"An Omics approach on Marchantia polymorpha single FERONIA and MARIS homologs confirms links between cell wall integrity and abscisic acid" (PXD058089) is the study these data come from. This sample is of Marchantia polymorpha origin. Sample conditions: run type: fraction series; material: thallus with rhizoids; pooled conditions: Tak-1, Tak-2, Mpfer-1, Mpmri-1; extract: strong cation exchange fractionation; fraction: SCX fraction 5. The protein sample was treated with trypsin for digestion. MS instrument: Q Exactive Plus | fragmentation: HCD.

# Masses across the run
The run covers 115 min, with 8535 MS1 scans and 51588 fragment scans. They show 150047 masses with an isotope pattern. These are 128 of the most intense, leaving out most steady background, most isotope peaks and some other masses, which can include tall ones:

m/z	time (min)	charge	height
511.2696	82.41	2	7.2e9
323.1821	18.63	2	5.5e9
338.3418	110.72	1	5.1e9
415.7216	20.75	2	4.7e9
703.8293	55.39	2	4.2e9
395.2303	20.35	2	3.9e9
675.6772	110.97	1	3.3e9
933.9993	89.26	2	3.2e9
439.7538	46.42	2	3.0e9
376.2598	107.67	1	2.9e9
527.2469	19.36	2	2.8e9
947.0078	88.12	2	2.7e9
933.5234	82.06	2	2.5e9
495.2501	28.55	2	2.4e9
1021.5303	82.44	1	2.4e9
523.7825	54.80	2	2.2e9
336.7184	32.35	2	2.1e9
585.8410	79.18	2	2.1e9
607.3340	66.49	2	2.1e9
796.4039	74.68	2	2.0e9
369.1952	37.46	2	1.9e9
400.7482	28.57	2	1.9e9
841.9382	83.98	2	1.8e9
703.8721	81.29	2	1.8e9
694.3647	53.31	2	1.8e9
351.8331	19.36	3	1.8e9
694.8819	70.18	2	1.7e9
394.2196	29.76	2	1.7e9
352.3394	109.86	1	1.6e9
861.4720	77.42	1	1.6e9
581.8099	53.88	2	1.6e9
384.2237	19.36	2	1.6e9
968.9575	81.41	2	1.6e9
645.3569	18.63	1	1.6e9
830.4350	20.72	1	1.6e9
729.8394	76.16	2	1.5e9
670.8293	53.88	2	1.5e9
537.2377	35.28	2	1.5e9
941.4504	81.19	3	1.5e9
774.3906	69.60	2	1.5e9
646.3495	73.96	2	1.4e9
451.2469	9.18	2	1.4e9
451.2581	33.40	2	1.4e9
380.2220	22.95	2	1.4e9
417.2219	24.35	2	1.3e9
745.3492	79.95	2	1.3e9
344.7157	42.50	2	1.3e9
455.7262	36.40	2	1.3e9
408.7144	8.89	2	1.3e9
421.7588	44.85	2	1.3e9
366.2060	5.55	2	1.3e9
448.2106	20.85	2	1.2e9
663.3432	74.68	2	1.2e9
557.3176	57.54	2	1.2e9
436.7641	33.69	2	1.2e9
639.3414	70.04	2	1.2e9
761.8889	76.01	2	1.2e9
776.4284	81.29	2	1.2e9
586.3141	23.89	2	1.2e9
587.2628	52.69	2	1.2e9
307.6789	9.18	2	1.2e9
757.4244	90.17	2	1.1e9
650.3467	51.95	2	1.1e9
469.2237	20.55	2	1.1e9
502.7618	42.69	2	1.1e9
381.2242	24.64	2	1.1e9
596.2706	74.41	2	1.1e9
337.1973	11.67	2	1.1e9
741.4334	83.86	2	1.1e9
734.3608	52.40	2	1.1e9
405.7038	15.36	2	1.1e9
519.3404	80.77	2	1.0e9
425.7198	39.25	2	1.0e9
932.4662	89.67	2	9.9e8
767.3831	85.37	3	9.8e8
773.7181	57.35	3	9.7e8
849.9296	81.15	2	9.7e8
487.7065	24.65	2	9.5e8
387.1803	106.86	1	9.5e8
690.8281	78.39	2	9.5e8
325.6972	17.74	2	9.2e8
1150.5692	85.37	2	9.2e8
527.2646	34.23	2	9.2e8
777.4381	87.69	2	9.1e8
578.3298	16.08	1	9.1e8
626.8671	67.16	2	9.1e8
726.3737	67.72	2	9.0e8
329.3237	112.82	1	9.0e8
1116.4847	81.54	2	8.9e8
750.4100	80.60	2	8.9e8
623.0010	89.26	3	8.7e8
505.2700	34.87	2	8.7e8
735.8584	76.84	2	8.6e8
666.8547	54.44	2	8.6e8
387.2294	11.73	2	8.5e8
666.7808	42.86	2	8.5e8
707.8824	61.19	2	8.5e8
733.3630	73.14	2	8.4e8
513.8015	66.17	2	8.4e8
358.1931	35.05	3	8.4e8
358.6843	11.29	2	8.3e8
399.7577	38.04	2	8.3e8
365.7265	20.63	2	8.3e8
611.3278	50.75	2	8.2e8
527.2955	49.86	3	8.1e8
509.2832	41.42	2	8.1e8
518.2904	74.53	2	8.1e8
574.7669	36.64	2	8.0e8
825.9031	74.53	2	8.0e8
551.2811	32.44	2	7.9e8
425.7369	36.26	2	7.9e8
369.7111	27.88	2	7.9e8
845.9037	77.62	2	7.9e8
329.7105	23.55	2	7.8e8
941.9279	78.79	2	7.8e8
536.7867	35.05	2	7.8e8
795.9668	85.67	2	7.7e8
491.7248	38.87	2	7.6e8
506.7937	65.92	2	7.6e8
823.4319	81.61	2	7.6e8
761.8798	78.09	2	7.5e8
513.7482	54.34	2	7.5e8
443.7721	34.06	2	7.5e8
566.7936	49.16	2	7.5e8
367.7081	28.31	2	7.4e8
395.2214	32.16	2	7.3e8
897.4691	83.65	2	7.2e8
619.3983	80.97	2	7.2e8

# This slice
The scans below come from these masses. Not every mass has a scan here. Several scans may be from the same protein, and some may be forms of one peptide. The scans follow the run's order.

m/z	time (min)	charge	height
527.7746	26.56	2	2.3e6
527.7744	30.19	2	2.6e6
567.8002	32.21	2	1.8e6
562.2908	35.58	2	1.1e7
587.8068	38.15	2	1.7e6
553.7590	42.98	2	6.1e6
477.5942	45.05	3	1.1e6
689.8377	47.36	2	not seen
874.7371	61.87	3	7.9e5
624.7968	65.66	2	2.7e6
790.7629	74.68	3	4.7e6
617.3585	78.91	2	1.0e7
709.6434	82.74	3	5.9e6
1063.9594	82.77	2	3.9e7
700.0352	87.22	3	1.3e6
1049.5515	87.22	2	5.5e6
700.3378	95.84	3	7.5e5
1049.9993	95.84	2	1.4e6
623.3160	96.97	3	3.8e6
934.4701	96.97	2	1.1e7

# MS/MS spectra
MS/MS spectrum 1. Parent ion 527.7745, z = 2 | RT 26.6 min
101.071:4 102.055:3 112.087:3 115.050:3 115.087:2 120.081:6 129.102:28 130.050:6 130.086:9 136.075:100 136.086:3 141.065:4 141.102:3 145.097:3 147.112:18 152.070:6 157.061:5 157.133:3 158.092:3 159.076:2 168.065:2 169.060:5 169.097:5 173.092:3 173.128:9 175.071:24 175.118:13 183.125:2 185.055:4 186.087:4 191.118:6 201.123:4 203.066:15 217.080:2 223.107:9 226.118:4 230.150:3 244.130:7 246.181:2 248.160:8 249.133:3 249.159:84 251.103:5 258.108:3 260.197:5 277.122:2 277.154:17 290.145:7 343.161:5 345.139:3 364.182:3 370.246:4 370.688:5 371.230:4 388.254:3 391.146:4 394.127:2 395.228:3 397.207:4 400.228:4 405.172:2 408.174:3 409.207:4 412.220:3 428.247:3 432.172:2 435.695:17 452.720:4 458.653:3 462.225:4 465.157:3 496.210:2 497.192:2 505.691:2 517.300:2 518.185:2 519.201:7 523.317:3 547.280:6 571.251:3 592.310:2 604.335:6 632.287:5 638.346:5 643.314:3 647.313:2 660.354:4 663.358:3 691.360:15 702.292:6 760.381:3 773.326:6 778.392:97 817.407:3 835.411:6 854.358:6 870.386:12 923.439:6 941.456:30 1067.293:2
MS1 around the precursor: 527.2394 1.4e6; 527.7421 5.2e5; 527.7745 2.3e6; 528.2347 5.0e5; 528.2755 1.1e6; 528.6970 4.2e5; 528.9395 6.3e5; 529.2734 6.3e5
Fragment assignments:
  101.071 imm. Q
  102.055 imm. E
  129.102 y1-18
  130.086 y1-17
  136.075 imm. Y
  147.112 y1
  157.061 int(SS-18)
  175.071 int(SS)
  217.080 int(SE)
  223.107 int(YS-28)
  249.159 a2
  251.103 int(YS)
  258.108 int(EQ)
  260.197 y2
  277.154 b2
  345.139 int(SEQ)
  364.182 b3
  370.246 y3-18
  371.230 y3-17
  388.254 y3
  391.146 int(SSSE)
  432.172 int(SSEQ)
  462.225 y8-18(2+)
  517.300 y4
  691.360 y6
  760.381 y7-18
  778.392 y7
  923.439 y8-18
  941.456 y8
Best match: IYSSSEQIK
Confidence in the match: firm, 99%
Not ruled out: n/a
Source protein: Uncharacterized protein (AXG93_4805s1070, A0A176VI45)
Further peaks fit a co-eluting peptide: ANPAMC[Carbamidomethyl]TYK [z=2] - b2 186.087, y4 571.251, y5 702.292, y6 773.326, y7 870.386

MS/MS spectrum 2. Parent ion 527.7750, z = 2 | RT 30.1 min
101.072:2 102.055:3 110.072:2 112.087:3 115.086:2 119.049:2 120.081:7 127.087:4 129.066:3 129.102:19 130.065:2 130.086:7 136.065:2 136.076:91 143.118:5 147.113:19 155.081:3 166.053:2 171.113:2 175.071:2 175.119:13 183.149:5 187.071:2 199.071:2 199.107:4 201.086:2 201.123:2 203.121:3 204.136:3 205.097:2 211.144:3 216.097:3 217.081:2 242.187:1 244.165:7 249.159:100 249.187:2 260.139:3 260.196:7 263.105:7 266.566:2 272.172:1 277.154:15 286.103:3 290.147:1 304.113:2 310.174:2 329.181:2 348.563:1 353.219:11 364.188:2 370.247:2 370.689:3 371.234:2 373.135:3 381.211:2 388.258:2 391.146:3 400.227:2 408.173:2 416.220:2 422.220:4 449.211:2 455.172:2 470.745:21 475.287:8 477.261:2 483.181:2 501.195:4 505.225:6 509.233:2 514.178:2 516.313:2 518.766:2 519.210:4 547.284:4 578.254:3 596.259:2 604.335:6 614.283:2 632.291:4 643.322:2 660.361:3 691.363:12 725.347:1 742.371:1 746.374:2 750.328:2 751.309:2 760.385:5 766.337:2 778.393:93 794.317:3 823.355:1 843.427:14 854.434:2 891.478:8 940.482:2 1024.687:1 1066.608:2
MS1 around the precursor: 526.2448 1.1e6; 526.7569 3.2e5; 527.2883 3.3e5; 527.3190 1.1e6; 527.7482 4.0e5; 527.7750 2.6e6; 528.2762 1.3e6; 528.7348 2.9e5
The same precursor as scan 1, but 4 min later. Shared peaks include scan 1's b2, b3, y1, y2, y3, y6 and y7.
Fragment assignments:
  101.072 imm. Q
  102.055 imm. E
  129.102 y1-18
  130.086 y1-17
  136.076 imm. Y
  147.113 y1
  175.071 int(SS)
  199.071 int(SE-18)
  217.081 int(SE)
  242.187 y2-18
  249.159 a2
  260.196 y2
  277.154 b2
  286.103 int(SSE-18)
  304.113 int(SSE)
  364.188 b3
  370.247 y3-18
  371.234 y3-17
  388.258 y3
  391.146 int(SSSE)
  518.766 precursor-18(2+)
  604.335 y5
  691.363 y6
  760.385 y7-18
  778.393 y7
Best match: IYSSSEQIK
Confidence in the match: firm, 98%
Not ruled out: n/a
Source protein: Uncharacterized protein (AXG93_4805s1070, A0A176VI45)

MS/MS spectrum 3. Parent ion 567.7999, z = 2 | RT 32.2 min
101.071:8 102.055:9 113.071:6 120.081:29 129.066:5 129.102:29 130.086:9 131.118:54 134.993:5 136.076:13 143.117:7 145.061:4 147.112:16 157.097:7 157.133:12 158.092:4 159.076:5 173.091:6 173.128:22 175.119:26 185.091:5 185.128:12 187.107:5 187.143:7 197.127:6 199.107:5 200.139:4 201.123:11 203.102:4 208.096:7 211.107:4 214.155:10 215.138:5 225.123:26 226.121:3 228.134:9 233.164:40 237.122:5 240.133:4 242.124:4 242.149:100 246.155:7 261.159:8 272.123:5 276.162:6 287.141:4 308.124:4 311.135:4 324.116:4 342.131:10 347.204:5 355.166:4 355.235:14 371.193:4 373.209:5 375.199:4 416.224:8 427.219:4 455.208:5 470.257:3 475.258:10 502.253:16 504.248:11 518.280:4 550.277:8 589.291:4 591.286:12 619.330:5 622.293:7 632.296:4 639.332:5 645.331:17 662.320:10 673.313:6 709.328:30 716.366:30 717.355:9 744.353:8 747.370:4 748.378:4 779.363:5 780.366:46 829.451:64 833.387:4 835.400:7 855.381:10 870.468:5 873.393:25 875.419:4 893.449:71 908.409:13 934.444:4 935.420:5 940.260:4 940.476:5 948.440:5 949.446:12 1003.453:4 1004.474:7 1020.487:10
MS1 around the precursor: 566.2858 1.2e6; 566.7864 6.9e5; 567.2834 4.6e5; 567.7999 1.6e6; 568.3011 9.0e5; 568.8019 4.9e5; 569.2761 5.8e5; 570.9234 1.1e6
Fragment assignments:
  101.071 imm. Q
  158.092 y1-17
  175.119 y1
  214.155 a2
  225.123 b2-17
  242.149 b2
  276.162 y2
  347.204 y3
  355.166 y6(2+)
  355.235 b3
  475.258 y4
  502.253 y9-18(2+)
  622.293 y5
  645.331 y6-64
  709.328 y6
  716.366 y7-64
  780.366 y7
  829.451 y8-64
  893.449 y8
  1004.474 y9-17
Best match: LQLASM[Oxidation]QATR
Confidence in the match: firm, 99%
Not ruled out: n/a
Source protein: Squalene synthase (Mp_4g01910, A0AAF6B5C3)

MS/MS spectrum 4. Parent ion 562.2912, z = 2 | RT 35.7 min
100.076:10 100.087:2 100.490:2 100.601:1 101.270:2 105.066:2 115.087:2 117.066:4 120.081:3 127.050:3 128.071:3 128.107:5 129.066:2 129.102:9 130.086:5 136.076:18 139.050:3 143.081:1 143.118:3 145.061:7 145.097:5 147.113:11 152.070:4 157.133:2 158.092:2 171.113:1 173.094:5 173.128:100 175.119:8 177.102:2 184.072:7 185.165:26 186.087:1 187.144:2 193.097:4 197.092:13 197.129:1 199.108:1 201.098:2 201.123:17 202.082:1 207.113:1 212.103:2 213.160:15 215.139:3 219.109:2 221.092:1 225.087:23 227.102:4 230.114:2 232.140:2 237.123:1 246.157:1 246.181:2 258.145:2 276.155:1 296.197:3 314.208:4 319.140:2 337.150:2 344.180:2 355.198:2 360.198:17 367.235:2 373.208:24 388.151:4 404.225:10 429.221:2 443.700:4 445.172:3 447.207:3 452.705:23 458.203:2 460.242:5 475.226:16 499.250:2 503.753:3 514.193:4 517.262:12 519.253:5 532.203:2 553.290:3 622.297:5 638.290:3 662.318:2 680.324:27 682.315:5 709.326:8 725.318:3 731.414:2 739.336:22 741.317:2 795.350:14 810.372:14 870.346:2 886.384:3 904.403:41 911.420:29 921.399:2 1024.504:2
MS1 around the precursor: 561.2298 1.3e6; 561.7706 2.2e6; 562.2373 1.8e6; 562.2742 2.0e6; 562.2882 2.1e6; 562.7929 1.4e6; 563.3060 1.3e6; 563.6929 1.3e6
Fragment assignments:
  136.076 imm. Y
  158.092 y1-17
  175.119 y1
  185.165 a2
  212.103 int(TAG-18)
  213.160 b2
  230.114 int(TAG)
  246.157 y2
  296.197 b3-18
  314.208 b3
  367.235 b4-18
  404.225 y4
  447.207 y9-18(2+)
  503.753 y10-18(2+)
  519.253 y5
  553.290 precursor-18(2+)
  682.315 y6
  739.336 y7
  810.372 y8
  911.420 y9
  1024.504 y10
Best match: VLTAGYDGTAR
Confidence in the match: firm, 99%
Not ruled out: n/a
Source protein: UDENN domain-containing protein (Mp_5g20500, A0AAF6BKF1)

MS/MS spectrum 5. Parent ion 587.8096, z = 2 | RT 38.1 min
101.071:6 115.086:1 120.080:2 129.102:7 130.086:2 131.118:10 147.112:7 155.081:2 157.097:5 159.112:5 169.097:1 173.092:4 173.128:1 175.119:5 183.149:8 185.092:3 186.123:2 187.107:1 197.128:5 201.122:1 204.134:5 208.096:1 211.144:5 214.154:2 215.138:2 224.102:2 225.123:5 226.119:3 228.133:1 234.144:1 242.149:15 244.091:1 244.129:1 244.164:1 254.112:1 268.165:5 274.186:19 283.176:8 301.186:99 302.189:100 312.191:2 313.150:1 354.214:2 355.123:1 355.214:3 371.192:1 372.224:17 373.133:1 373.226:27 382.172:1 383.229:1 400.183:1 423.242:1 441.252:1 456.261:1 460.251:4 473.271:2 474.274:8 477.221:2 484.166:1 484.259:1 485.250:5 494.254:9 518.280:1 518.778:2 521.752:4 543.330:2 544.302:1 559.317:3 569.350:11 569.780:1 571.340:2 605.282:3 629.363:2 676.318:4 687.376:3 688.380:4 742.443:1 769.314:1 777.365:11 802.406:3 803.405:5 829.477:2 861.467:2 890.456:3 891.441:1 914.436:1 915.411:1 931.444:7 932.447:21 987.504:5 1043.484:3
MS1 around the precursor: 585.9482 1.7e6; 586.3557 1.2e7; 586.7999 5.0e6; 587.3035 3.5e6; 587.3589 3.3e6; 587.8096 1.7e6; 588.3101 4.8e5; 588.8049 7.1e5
Fragment assignments:
  101.071 imm. Q
  159.112 a2
  169.097 b2-18
  175.119 y1
  187.107 b2
  477.221 y4
  485.250 y9-18(2+)
  494.254 y9(2+)
  605.282 y5
  676.318 y6
  777.365 y7
  890.456 y8
  987.504 y9
Best match: SVPLTAQAAC[Carbamidomethyl]R via the M+1 peak
Confidence in the match: good, 90%
Not ruled out: n/a
Source protein: Uncharacterized protein (AXG93_4805s1070, A0A176VI45)

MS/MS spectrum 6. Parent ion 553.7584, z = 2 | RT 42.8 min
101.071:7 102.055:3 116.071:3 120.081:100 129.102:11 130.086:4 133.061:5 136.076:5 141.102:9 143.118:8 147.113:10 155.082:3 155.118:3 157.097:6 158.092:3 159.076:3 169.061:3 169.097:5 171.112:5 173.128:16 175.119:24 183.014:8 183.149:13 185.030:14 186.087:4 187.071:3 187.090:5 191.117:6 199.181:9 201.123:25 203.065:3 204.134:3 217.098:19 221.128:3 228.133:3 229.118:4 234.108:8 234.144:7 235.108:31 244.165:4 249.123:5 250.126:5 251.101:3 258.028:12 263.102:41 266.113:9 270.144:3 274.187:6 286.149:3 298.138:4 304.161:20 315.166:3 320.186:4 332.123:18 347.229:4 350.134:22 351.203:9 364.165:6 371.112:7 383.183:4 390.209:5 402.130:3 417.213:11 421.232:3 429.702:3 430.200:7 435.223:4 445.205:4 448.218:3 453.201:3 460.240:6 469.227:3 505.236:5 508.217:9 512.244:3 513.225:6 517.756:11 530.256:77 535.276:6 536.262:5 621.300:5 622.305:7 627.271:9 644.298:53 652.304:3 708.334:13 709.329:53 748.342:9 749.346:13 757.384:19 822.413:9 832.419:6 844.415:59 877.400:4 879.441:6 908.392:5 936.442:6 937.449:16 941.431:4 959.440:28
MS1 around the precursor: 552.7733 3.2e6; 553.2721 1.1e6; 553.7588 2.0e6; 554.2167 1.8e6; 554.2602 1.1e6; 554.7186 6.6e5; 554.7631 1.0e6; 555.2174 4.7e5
Fragment assignments:
  102.055 imm. E
  120.081 imm. F
  158.092 y1-17
  173.128 int(SL-28)
  175.119 y1
  201.123 int(SL)
  203.065 int(DS)
  228.133 int(LN)
  235.108 a2
  263.102 b2
  286.149 y2-18
  304.161 y2
  315.166 int(SLN)
  332.123 b3-18
  350.134 b3
  445.205 b4-18
  512.244 y4-18
  513.225 y4-17
  530.256 y4
  627.271 y5-17
  644.298 y5
  757.384 y6
  844.415 y7
  941.431 y8-18
  959.440 y8
Best match: FDSLNPEER
Confidence in the match: firm, 99%
Not ruled out: n/a
Source protein: UDENN domain-containing protein (Mp_5g20500, A0AAF6BKF1)

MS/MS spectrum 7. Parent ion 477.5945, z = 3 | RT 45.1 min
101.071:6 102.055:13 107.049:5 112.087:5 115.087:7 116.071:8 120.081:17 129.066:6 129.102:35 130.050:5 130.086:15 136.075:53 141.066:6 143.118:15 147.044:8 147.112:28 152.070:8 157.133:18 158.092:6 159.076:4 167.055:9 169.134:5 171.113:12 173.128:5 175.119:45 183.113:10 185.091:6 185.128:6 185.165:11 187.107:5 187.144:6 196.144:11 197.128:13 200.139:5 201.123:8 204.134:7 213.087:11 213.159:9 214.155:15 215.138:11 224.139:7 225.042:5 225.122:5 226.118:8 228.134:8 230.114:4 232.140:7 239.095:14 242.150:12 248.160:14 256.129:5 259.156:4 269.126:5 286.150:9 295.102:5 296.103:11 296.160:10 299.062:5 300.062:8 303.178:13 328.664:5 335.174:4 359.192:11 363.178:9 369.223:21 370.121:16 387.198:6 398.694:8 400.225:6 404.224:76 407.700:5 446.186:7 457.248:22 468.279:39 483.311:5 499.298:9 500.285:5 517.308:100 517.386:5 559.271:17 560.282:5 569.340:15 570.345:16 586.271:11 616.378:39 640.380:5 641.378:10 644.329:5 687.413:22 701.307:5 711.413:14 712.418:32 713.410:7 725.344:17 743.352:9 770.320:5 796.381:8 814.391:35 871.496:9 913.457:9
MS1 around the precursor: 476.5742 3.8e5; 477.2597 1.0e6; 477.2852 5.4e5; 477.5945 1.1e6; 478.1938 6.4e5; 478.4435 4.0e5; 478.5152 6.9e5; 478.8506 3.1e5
Fragment assignments:
  101.071 imm. Q
  112.087 imm. R-17
  158.092 y1-17
  175.119 y1
  201.123 a2
  256.129 int(PSA)
  259.156 y4(2+)
  286.150 y2-17
  303.178 y2
  328.664 b6(2+)
  363.178 b7-18(2+)
  387.198 y3-17
  398.694 b8-18(2+)
  404.224 y3
  407.700 b8(2+)
  446.186 int(DKSD)
  468.279 int(PSAVL)
  499.298 y4-18
  500.285 y4-17
  517.308 y4
  559.271 b5
  616.378 y5
  687.413 y6
  725.344 b7-18
  743.352 b7
  796.381 b8-18
  814.391 b8
  871.496 y8
  913.457 b9
Best match: IDKSDPSAVLTQR via the M+1 peak
Confidence in the match: firm, 99%
Not ruled out: n/a
Source protein: Squalene synthase (Mp_4g01910, A0AAF6B5C3)

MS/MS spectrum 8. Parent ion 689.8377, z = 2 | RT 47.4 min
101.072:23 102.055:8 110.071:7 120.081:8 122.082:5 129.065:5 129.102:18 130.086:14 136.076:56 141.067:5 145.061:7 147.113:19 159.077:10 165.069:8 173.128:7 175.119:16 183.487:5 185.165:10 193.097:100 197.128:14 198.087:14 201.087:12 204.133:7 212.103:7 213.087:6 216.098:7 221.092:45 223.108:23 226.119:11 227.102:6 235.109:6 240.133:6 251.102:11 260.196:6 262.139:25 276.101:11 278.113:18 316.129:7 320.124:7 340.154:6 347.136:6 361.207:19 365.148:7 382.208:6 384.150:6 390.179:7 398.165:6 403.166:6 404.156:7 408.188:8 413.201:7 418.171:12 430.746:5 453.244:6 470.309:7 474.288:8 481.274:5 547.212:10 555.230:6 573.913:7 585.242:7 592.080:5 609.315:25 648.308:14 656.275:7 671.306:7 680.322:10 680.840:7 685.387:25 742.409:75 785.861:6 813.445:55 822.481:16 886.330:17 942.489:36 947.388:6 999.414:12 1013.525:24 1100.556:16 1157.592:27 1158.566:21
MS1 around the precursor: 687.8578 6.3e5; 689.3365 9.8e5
Fragment assignments:
  101.072 int(AG-28)
  102.055 imm. E
  129.065 int(AG)
  129.102 y1-18
  130.086 y1-17
  136.076 imm. Y
  141.067 int(SA-18)
  145.061 int(GS)
  147.113 y1
  159.077 int(SA)
  193.097 a2
  198.087 int(GSA-18)
  201.087 int(AE)
  212.103 int(PN)
  216.098 int(GSA)
  221.092 b2
  226.119 int(AGP)
  262.139 y2
  278.113 b3
  347.136 b4-18
  361.207 y3
  365.148 b4
  382.208 int(GPNL)
  418.171 b5-18
  474.288 y4
  547.212 b6-18
  685.387 y6
  742.409 y7
  813.445 y8
  942.489 y9
  1013.525 y10
  1100.556 y11
Best match: GYGSAEAGPNLVDK via the M+1 peak
Confidence in the match: firm, 99%
Not ruled out: n/a
Source protein: UDENN domain-containing protein (Mp_5g20500, A0AAF6BKF1)

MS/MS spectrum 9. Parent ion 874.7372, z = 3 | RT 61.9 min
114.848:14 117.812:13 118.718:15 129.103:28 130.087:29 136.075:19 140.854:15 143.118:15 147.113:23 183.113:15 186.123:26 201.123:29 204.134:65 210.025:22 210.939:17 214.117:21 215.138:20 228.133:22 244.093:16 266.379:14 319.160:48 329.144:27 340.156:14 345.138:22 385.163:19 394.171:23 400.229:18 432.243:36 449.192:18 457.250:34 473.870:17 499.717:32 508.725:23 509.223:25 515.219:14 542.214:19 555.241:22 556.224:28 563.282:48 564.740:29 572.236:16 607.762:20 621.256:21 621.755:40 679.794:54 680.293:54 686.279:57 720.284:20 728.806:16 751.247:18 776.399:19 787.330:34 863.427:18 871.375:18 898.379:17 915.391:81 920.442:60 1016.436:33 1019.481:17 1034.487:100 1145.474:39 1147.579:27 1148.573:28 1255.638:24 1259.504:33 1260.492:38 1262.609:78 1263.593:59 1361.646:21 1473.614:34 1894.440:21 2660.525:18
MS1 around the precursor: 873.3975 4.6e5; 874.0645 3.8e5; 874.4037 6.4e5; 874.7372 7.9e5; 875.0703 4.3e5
Fragment assignments:
  129.103 y1-18
  130.087 y1-17
  147.113 y1
  186.123 y2-18
  204.134 y2
  214.117 int(NV)
  228.133 int(IN)
  244.093 int(EN)
  319.160 y3
  329.144 int(NVD)
  345.138 int(TEN)
  385.163 b7-18(2+)
  394.171 b7(2+)
  432.243 y4
  449.192 b8-18(2+)
  499.717 b9-18(2+)
  508.725 b9(2+)
  509.223 b9(2+) isotope
  515.219 b4
  563.282 y5
  564.740 b10-17(2+)
  572.236 b5
  621.256 b11-18(2+)
  621.755 b11-17(2+)
  679.794 b12(2+)
  680.293 b12(2+) isotope
  686.279 b6
  728.806 b13-17(2+)
  776.399 y7
  787.330 b7
  863.427 y8
  898.379 b8-17
  915.391 b8
  920.442 y9
  1016.436 b9
  1034.487 y10
  1145.474 b10
  1147.579 y11
  1148.573 y11 isotope
  1259.504 b11
  1262.609 y12
  1361.646 y13
  1473.614 b13
Best match: RDENGNTQTENVDINGSNVMLDGK via the M+2 peak
Confidence in the match: firm, 99%
Not ruled out: n/a
Source protein: Uncharacterized protein (AXG93_4805s1070, A0A176VI45)

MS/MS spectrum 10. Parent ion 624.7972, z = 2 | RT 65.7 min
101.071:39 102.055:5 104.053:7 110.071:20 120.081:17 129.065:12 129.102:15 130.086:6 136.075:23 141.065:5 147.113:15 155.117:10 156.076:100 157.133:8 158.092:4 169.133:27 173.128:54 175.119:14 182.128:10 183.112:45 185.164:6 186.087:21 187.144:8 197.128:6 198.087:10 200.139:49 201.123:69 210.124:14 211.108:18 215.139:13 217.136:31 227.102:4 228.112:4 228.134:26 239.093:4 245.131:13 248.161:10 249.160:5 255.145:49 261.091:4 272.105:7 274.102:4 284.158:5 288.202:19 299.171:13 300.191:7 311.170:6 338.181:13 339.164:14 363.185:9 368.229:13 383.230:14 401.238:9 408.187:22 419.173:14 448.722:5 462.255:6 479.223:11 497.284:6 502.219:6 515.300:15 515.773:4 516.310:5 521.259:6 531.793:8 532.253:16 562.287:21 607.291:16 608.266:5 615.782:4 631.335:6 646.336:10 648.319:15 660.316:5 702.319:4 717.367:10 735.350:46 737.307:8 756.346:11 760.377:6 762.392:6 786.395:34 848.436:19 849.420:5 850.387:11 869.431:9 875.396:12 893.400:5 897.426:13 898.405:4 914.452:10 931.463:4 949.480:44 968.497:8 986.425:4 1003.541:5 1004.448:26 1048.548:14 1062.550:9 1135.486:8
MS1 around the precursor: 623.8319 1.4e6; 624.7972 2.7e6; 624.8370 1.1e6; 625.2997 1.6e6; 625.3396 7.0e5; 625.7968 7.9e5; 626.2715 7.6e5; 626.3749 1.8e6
Fragment assignments:
  102.055 imm. E
  104.053 imm. M
  158.092 y1-17
  175.119 y1
  217.136 a2
  245.131 b2
  288.202 y2
  516.310 y4
  615.782 precursor-18(2+)
  631.335 y5
  760.377 y6
  875.396 y7
  986.425 y8-18
  1004.448 y8
  1135.486 y9
Best match: LMEDEDLDLR
Confidence in the match: good, 90%
Not ruled out: n/a
Source protein: Uncharacterized protein (AXG93_4805s1070, A0A176VI45)

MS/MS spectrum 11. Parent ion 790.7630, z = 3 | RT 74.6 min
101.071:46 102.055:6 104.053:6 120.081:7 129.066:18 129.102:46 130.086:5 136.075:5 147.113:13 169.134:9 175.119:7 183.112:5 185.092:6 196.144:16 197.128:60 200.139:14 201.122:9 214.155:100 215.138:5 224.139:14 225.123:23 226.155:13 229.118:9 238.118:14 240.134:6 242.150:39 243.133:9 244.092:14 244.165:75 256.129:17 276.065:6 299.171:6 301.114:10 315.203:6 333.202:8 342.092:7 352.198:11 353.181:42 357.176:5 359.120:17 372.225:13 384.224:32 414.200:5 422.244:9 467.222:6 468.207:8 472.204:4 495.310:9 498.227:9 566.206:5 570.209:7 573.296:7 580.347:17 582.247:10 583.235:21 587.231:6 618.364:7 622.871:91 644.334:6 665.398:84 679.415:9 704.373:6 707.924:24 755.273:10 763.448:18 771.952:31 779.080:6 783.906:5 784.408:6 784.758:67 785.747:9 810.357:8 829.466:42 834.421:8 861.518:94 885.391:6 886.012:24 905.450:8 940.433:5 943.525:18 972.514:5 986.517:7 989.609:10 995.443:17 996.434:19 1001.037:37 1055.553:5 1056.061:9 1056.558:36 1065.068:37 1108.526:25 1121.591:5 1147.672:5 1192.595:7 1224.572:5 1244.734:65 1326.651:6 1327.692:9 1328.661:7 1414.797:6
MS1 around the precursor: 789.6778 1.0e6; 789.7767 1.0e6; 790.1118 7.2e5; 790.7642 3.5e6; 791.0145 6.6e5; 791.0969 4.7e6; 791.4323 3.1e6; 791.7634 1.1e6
Fragment assignments:
  101.071 a1
  129.066 int(GA)
  129.102 y1-18
  130.086 y1-17
  147.113 y1
  169.134 int(PV-28)
  185.092 int(PS)
  197.128 int(PV)
  200.139 int(AK)
  201.122 int(DL-28)
  214.155 a2
  224.139 b2-18
  225.123 b2-17
  226.155 y2-18
  229.118 int(DL)
  238.118 int(PSA-18)
  242.150 b2
  244.092 int(QD)
  244.165 y2
  256.129 int(PSA)
  299.171 int(QGL)
  301.114 int(DQG)
  315.203 y3
  333.202 y7(2+)
  352.198 b3-18
  353.181 b3-17
  357.176 int(IQD)
  359.120 int(QDD)
  372.225 y4
  384.224 int(PSAK)
  414.200 int(LDQG)
  467.222 b4-18
  468.207 b4-17
  472.204 int(IQDD)
  495.310 y10(2+)
  580.347 int(PSAKPV)
  582.247 b5-18
  583.235 b5-17
  622.871 y13(2+)
  665.398 y7
  679.415 y14(2+)
  707.924 y15(2+)
  771.952 y16(2+)
  784.758 precursor-18(3+)
  810.357 b7-18
  829.466 y17(2+)
  861.518 y9
  886.012 y18(2+)
  943.525 y19(2+)
  989.609 y10
  995.443 b9-18
  996.434 b9-17
  1001.037 y20(2+)
  1055.553 b21-17(2+)
  1056.061 y21-18(2+)
  1056.558 y21-17(2+)
  1065.068 y21(2+)
  1108.526 b10-18
  1147.672 y12
  1244.734 y13
Best match: QIQDDLDQGLPSAKPVPPVGAPK
Confidence in the match: firm, 99%
Not ruled out: n/a
Source protein: Probable bifunctional methylthioribulose-1-phosphate dehydratase/enolase-phosphatase E1 (Mp_7g11240, A0AAF6BYC7)

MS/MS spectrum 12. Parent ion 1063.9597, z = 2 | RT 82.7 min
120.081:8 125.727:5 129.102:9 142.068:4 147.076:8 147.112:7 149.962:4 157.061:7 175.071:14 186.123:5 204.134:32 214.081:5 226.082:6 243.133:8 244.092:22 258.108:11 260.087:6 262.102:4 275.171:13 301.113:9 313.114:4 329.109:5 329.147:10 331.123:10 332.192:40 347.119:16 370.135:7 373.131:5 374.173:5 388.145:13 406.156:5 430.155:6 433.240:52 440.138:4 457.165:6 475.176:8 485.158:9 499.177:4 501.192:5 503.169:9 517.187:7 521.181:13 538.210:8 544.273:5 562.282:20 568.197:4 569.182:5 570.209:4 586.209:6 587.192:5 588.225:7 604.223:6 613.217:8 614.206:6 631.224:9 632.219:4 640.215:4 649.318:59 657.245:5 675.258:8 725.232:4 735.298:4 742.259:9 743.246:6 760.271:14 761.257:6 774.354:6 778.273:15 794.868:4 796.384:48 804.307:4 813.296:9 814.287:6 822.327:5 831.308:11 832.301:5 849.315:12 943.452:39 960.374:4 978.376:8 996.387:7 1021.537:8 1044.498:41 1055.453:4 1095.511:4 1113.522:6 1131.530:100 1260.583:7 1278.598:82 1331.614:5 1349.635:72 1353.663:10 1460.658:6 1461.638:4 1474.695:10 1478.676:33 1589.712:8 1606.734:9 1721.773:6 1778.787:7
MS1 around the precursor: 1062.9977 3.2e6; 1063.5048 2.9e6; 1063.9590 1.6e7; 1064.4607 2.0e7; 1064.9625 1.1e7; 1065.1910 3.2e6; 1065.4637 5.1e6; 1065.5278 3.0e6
Fragment assignments:
  120.081 imm. F
  129.102 y1-18
  147.076 a2
  147.112 y1
  157.061 b2-18
  175.071 b2
  186.123 y2-18
  204.134 y2
  244.092 b3-18
  258.108 int(QE)
  260.087 int(SGD)
  262.102 b3
  275.171 y3
  301.113 int(GDQ)
  329.147 int(QEA)
  331.123 b4-18
  332.192 y4
  347.119 int(SSGD)
  388.145 b5-18
  406.156 b5
  430.155 int(GDQE)
  433.240 y5
  503.169 b6-18
  521.181 b6
  544.273 y6-18
  562.282 y6
  632.219 b7-17
  649.318 y7
  760.271 b8-18
  761.257 b8-17
  794.868 y15-18(2+)
  796.384 y8
  831.308 b9-18
  832.301 b9-17
  849.315 b9
  943.452 y9
  978.376 b10-18
  996.387 b10
  1044.498 y10
  1055.453 precursor-17(2+)
  1113.522 y11-18
  1131.530 y11
  1260.583 y12-18
  1278.598 y12
  1331.614 y13-18
  1349.635 y13
  1460.658 y14-18
  1461.638 y14-17
  1478.676 y14
  1589.712 y15-17
  1606.734 y15
  1721.773 y16
  1778.787 y17
Best match: SSSSGDQEAFSTFFSETGAGK
Confidence in the match: firm, 99%
Not ruled out: n/a
Source protein: Tubulin alpha chain (AXG93_2953s1050, A0A176WM50)

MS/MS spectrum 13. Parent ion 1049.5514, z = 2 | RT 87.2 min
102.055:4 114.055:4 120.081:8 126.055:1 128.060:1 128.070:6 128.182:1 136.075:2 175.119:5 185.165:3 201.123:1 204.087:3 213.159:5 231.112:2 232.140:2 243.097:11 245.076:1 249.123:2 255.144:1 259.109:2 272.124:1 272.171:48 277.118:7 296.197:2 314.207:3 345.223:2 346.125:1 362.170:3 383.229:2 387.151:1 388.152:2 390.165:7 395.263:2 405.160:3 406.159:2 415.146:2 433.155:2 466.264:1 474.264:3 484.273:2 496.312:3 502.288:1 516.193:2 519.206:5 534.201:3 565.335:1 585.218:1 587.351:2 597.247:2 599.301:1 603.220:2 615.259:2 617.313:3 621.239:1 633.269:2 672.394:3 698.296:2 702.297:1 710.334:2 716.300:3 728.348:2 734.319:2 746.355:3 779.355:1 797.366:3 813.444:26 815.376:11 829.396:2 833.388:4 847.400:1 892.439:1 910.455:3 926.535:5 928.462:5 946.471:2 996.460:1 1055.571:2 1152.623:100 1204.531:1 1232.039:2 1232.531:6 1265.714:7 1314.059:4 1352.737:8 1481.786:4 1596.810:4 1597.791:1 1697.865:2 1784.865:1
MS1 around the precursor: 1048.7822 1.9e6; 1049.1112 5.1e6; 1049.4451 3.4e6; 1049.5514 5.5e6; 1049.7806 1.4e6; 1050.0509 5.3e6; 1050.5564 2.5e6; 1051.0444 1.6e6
Fragment assignments:
  102.055 imm. E
  175.119 y1
  185.165 a2
  201.123 int(VT)
  213.159 b2
  232.140 y2
  245.076 int(DE)
  296.197 b3-18
  314.207 b3
  345.223 y3
  346.125 int(TDE)
  383.229 b4-18
  405.160 int(TSTD)
  433.155 int(STDE)
  474.264 y4
  484.273 b5-18
  502.288 b5
  587.351 y5
  599.301 b6-18
  617.313 b6
  728.348 b7-18
  746.355 b7
  813.444 y7
  815.376 b8-18
  833.388 b8
  926.535 y8
  928.462 b9-18
  946.471 b9
  1055.571 y9
  1152.623 y10
  1265.714 y11
  1352.737 y12
  1481.786 y13
  1596.810 y14
  1697.865 y15
Best match: IVTSTDESIPEIPEIELGR
Confidence in the match: firm, 99%
Not ruled out: n/a
Source protein: UDENN domain-containing protein (Mp_5g20500, A0AAF6BKF1)

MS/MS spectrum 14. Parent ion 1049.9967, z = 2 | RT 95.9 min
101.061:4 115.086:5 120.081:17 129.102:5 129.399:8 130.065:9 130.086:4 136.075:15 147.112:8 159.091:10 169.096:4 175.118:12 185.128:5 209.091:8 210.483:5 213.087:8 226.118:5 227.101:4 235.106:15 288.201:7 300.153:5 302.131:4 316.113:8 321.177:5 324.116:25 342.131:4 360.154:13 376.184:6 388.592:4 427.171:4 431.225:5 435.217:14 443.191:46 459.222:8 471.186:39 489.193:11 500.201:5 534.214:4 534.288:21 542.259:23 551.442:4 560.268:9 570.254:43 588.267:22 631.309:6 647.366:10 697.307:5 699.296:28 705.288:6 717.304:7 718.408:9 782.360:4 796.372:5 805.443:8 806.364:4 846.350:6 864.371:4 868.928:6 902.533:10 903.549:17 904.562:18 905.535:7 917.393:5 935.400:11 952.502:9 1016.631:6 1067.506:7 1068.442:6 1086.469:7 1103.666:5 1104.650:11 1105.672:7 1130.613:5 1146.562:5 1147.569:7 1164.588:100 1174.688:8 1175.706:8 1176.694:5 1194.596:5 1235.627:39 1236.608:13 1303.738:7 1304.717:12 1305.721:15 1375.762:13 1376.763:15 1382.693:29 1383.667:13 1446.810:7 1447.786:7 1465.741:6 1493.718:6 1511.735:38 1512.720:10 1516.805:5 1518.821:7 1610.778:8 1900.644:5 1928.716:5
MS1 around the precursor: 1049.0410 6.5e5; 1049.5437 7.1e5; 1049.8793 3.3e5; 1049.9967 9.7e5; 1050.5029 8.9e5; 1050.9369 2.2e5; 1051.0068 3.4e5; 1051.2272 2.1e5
Fragment assignments:
  120.081 imm. F
  129.102 y1-18
  130.086 y1-17
  147.112 y1
  169.096 int(AP)
  185.128 int(AI)
  209.091 b2-18
  213.087 int(PD)
  227.101 b2
  235.106 int(FS)
  321.177 y3
  324.116 b3-18
  342.131 b3
  360.154 int(PDF)
  376.184 int(FVE)
  435.217 y4
  459.222 int(PDFV)
  471.186 b4-18
  489.193 b4
  534.288 y5
  560.268 a5
  570.254 b5-18
  588.267 b5
  631.309 int(PDFSAI)
  647.366 y6
  699.296 b6-18
  717.304 b6
  718.408 y7
  805.443 y8
  864.371 b7
  917.393 b8-18
  935.400 b8
  952.502 y9
  1146.562 y11-18
  1147.569 y11-17
  1164.588 y11
  1235.627 y12
  1382.693 y13
  1493.718 y14-18
  1511.735 y14
  1610.778 y15
Best match: EPDFVEFAPDFSAIVNSSK
Confidence in the match: good, 90%
Not ruled out: n/a
Source protein: Nudix hydrolase domain-containing protein (AXG93_3102s1020, A0A176WB02)

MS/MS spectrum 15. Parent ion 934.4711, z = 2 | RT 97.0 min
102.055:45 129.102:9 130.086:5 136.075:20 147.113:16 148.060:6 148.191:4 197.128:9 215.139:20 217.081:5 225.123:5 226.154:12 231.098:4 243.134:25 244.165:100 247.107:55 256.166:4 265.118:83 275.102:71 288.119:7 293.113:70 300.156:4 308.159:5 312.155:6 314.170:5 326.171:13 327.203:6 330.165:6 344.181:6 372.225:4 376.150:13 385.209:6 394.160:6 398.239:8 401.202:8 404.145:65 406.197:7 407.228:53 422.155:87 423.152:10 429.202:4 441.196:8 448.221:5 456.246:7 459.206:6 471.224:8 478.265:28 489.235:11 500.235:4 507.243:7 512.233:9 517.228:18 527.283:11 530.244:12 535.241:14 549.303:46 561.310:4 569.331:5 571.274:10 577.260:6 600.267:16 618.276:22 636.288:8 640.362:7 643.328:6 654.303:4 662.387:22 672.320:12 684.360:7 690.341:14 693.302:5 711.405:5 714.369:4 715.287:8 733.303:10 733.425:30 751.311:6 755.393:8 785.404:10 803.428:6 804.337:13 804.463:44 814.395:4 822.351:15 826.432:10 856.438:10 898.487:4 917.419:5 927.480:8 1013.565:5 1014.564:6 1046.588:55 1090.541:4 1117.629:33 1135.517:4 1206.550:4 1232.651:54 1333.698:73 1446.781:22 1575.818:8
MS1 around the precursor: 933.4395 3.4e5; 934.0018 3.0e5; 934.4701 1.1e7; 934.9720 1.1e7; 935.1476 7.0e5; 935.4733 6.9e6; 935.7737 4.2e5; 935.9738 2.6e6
Fragment assignments:
  102.055 a1
  129.102 y1-18
  130.086 y1-17
  136.075 imm. Y
  147.113 y1
  197.128 int(LT-18)
  215.139 int(LT)
  217.081 int(TD)
  225.123 int(EL-18)
  226.154 y2-18
  243.134 int(EL)
  244.165 y2
  256.166 int(AAI)
  265.118 a2
  275.102 b2-18
  288.119 int(TDA)
  293.113 b2
  300.156 int(DAL)
  312.155 int(LTD-18)
  314.170 int(ALE)
  326.171 int(ELT-18)
  327.203 int(AAIA)
  330.165 int(LTD)
  344.181 int(ELT)
  385.209 int(ALEA)
  394.160 a3
  401.202 int(LTDA)
  404.145 b3-18
  406.197 int(YEL)
  407.228 y3
  422.155 b3
  459.206 int(ELTD)
  478.265 y4
  507.243 a4
  517.228 b4-18
  535.241 b4
  549.303 y5
  618.276 b5-18
  636.288 b5
  662.387 y6
  733.303 b6-18
  733.425 y7
  751.311 b6
  804.337 b7-18
  804.463 y8
  822.351 b7
  917.419 b8-18
  1046.588 y10
  1117.629 y11
  1135.517 b10
  1206.550 b11
  1232.651 y12
  1333.698 y13
  1446.781 y14
  1575.818 y15
Best match: EYELTDALEAAIAAYPK
Confidence in the match: firm, 99%
Not ruled out: n/a
Source protein: Probable bifunctional methylthioribulose-1-phosphate dehydratase/enolase-phosphatase E1 (Mp_7g11240, A0AAF6BYC7)

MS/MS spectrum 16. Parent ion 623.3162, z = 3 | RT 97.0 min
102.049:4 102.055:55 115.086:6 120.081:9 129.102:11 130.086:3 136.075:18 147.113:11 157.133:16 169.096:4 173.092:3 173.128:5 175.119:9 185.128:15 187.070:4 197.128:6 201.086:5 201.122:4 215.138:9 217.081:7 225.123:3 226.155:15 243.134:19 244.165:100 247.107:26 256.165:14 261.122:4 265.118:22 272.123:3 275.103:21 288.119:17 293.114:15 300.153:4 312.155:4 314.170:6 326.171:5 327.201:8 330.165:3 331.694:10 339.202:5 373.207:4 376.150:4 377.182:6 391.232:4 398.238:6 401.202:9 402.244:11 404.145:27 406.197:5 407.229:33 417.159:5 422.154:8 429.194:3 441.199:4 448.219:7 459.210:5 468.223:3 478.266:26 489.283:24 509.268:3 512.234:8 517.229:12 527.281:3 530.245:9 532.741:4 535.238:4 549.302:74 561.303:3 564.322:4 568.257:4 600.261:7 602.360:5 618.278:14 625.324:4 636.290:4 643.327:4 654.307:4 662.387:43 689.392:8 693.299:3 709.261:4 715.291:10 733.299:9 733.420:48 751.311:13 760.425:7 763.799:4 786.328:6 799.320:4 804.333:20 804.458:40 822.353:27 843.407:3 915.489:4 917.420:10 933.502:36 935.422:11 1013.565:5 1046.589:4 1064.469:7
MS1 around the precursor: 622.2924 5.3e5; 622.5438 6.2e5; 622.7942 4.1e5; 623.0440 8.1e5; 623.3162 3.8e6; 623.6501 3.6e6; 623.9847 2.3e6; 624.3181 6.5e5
Same neutral mass as scan 15, in a different charge state and at about the same time. Recurring here: scan 15's y2, y3, y4, y5, y6, y7, y8 and y10.
Fragment assignments:
  102.055 a1
  129.102 y1-18
  130.086 y1-17
  136.075 imm. Y
  147.113 y1
  157.133 int(AL-28)
  173.092 int(EA-28)
  185.128 int(AL)
  187.070 int(DA)
  197.128 int(LT-18)
  201.086 int(EA)
  215.138 int(LT)
  217.081 int(TD)
  225.123 int(EL-18)
  226.155 y2-18
  243.134 int(EL)
  244.165 y2
  256.165 int(AAI)
  261.122 int(YP)
  265.118 a2
  272.123 int(EAA)
  275.103 b2-18
  288.119 int(TDA)
  293.114 b2
  300.153 int(DAL)
  312.155 int(LTD-18)
  314.170 int(ALE)
  327.201 int(AAIA)
  330.165 int(LTD)
  331.694 y6(2+)
  401.202 int(LTDA)
  404.145 b3-18
  406.197 int(YEL)
  407.229 y3
  422.154 b3
  429.194 int(DALE)
  459.210 int(ELTD)
  478.266 y4
  517.229 b4-18
  535.238 b4
  549.302 y5
  618.278 b5-18
  636.290 b5
  662.387 y6
  733.299 b6-18
  733.420 y7
  751.311 b6
  804.333 b7-18
  804.458 y8
  822.353 b7
  915.489 y9-18
  917.420 b8-18
  933.502 y9
  935.422 b8
  1046.589 y10
  1064.469 b9
Best match: EYELTDALEAAIAAYPK
Confidence in the match: firm, 99%
Not ruled out: n/a
Source protein: Probable bifunctional methylthioribulose-1-phosphate dehydratase/enolase-phosphatase E1 (Mp_7g11240, A0AAF6BYC7)

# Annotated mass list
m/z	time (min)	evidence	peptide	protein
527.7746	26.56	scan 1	IYSSSEQIK	Uncharacterized protein (A0A176VI45)
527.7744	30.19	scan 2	IYSSSEQIK	Uncharacterized protein (A0A176VI45)
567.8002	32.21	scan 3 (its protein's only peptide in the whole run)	LQLASM[Oxidation]QATR	Squalene synthase (A0AAF6B5C3) (rests on one peptide)
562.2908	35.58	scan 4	VLTAGYDGTAR	UDENN domain-containing protein (A0AAF6BKF1)
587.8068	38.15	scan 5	SVPLTAQAAC[Carbamidomethyl]R via the M+1 peak	Uncharacterized protein (A0A176VI45)
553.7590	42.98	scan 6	FDSLNPEER	UDENN domain-containing protein (A0AAF6BKF1)
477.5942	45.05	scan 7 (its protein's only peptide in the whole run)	IDKSDPSAVLTQR via the M+1 peak	Squalene synthase (A0AAF6B5C3) (rests on one peptide)
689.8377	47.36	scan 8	GYGSAEAGPNLVDK via the M+1 peak	UDENN domain-containing protein (A0AAF6BKF1)
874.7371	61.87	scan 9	RDENGNTQTENVDINGSNVMLDGK via the M+2 peak	Uncharacterized protein (A0A176VI45)
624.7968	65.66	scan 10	LMEDEDLDLR	Uncharacterized protein (A0A176VI45)
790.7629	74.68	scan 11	QIQDDLDQGLPSAKPVPPVGAPK	Probable bifunctional methylthioribulose-1-phosphate dehydratase/enolase-phosphatase E1 (A0AAF6BYC7)
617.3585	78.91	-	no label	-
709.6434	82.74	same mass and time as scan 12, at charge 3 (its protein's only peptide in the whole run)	SSSSGDQEAFSTFFSETGAGK	Tubulin alpha chain (A0A176WM50) (rests on one peptide)
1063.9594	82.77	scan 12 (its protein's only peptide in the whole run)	SSSSGDQEAFSTFFSETGAGK	Tubulin alpha chain (A0A176WM50) (rests on one peptide)
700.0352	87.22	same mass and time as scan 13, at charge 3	IVTSTDESIPEIPEIELGR	UDENN domain-containing protein (A0AAF6BKF1)
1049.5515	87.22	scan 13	IVTSTDESIPEIPEIELGR	UDENN domain-containing protein (A0AAF6BKF1)
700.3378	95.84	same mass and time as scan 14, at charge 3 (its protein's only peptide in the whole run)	EPDFVEFAPDFSAIVNSSK	Nudix hydrolase domain-containing protein (A0A176WB02) (rests on one peptide)
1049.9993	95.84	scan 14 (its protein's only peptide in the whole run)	EPDFVEFAPDFSAIVNSSK	Nudix hydrolase domain-containing protein (A0A176WB02) (rests on one peptide)
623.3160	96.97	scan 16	EYELTDALEAAIAAYPK	Probable bifunctional methylthioribulose-1-phosphate dehydratase/enolase-phosphatase E1 (A0AAF6BYC7)
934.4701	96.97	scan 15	EYELTDALEAAIAAYPK	Probable bifunctional methylthioribulose-1-phosphate dehydratase/enolase-phosphatase E1 (A0AAF6BYC7)

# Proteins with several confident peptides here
- Scans 1, 2, 5, 9 and 10: 4 peptides of Uncharacterized protein (AXG93_4805s1070, A0A176VI45). These scans cover residues 168-178, 1199-1222, 1865-1873 and 2010-2019 of its 2283 residues.
- Scans 3 and 7: 2 peptides of Squalene synthase (Mp_4g01910, A0AAF6B5C3). These scans cover residues 20-29 and 346-358 of its 409 residues.
- Scans 4, 6, 8 and 13: 4 peptides of UDENN domain-containing protein (Mp_5g20500, A0AAF6BKF1). These scans cover residues 315-333, 444-457, 551-559 and 984-994 of its 1218 residues.
- Scans 11, 15 and 16: 2 peptides of Probable bifunctional methylthioribulose-1-phosphate dehydratase/enolase-phosphatase E1 (Mp_7g11240, A0AAF6BYC7). These scans cover residues 223-239 and 372-394 of its 562 residues.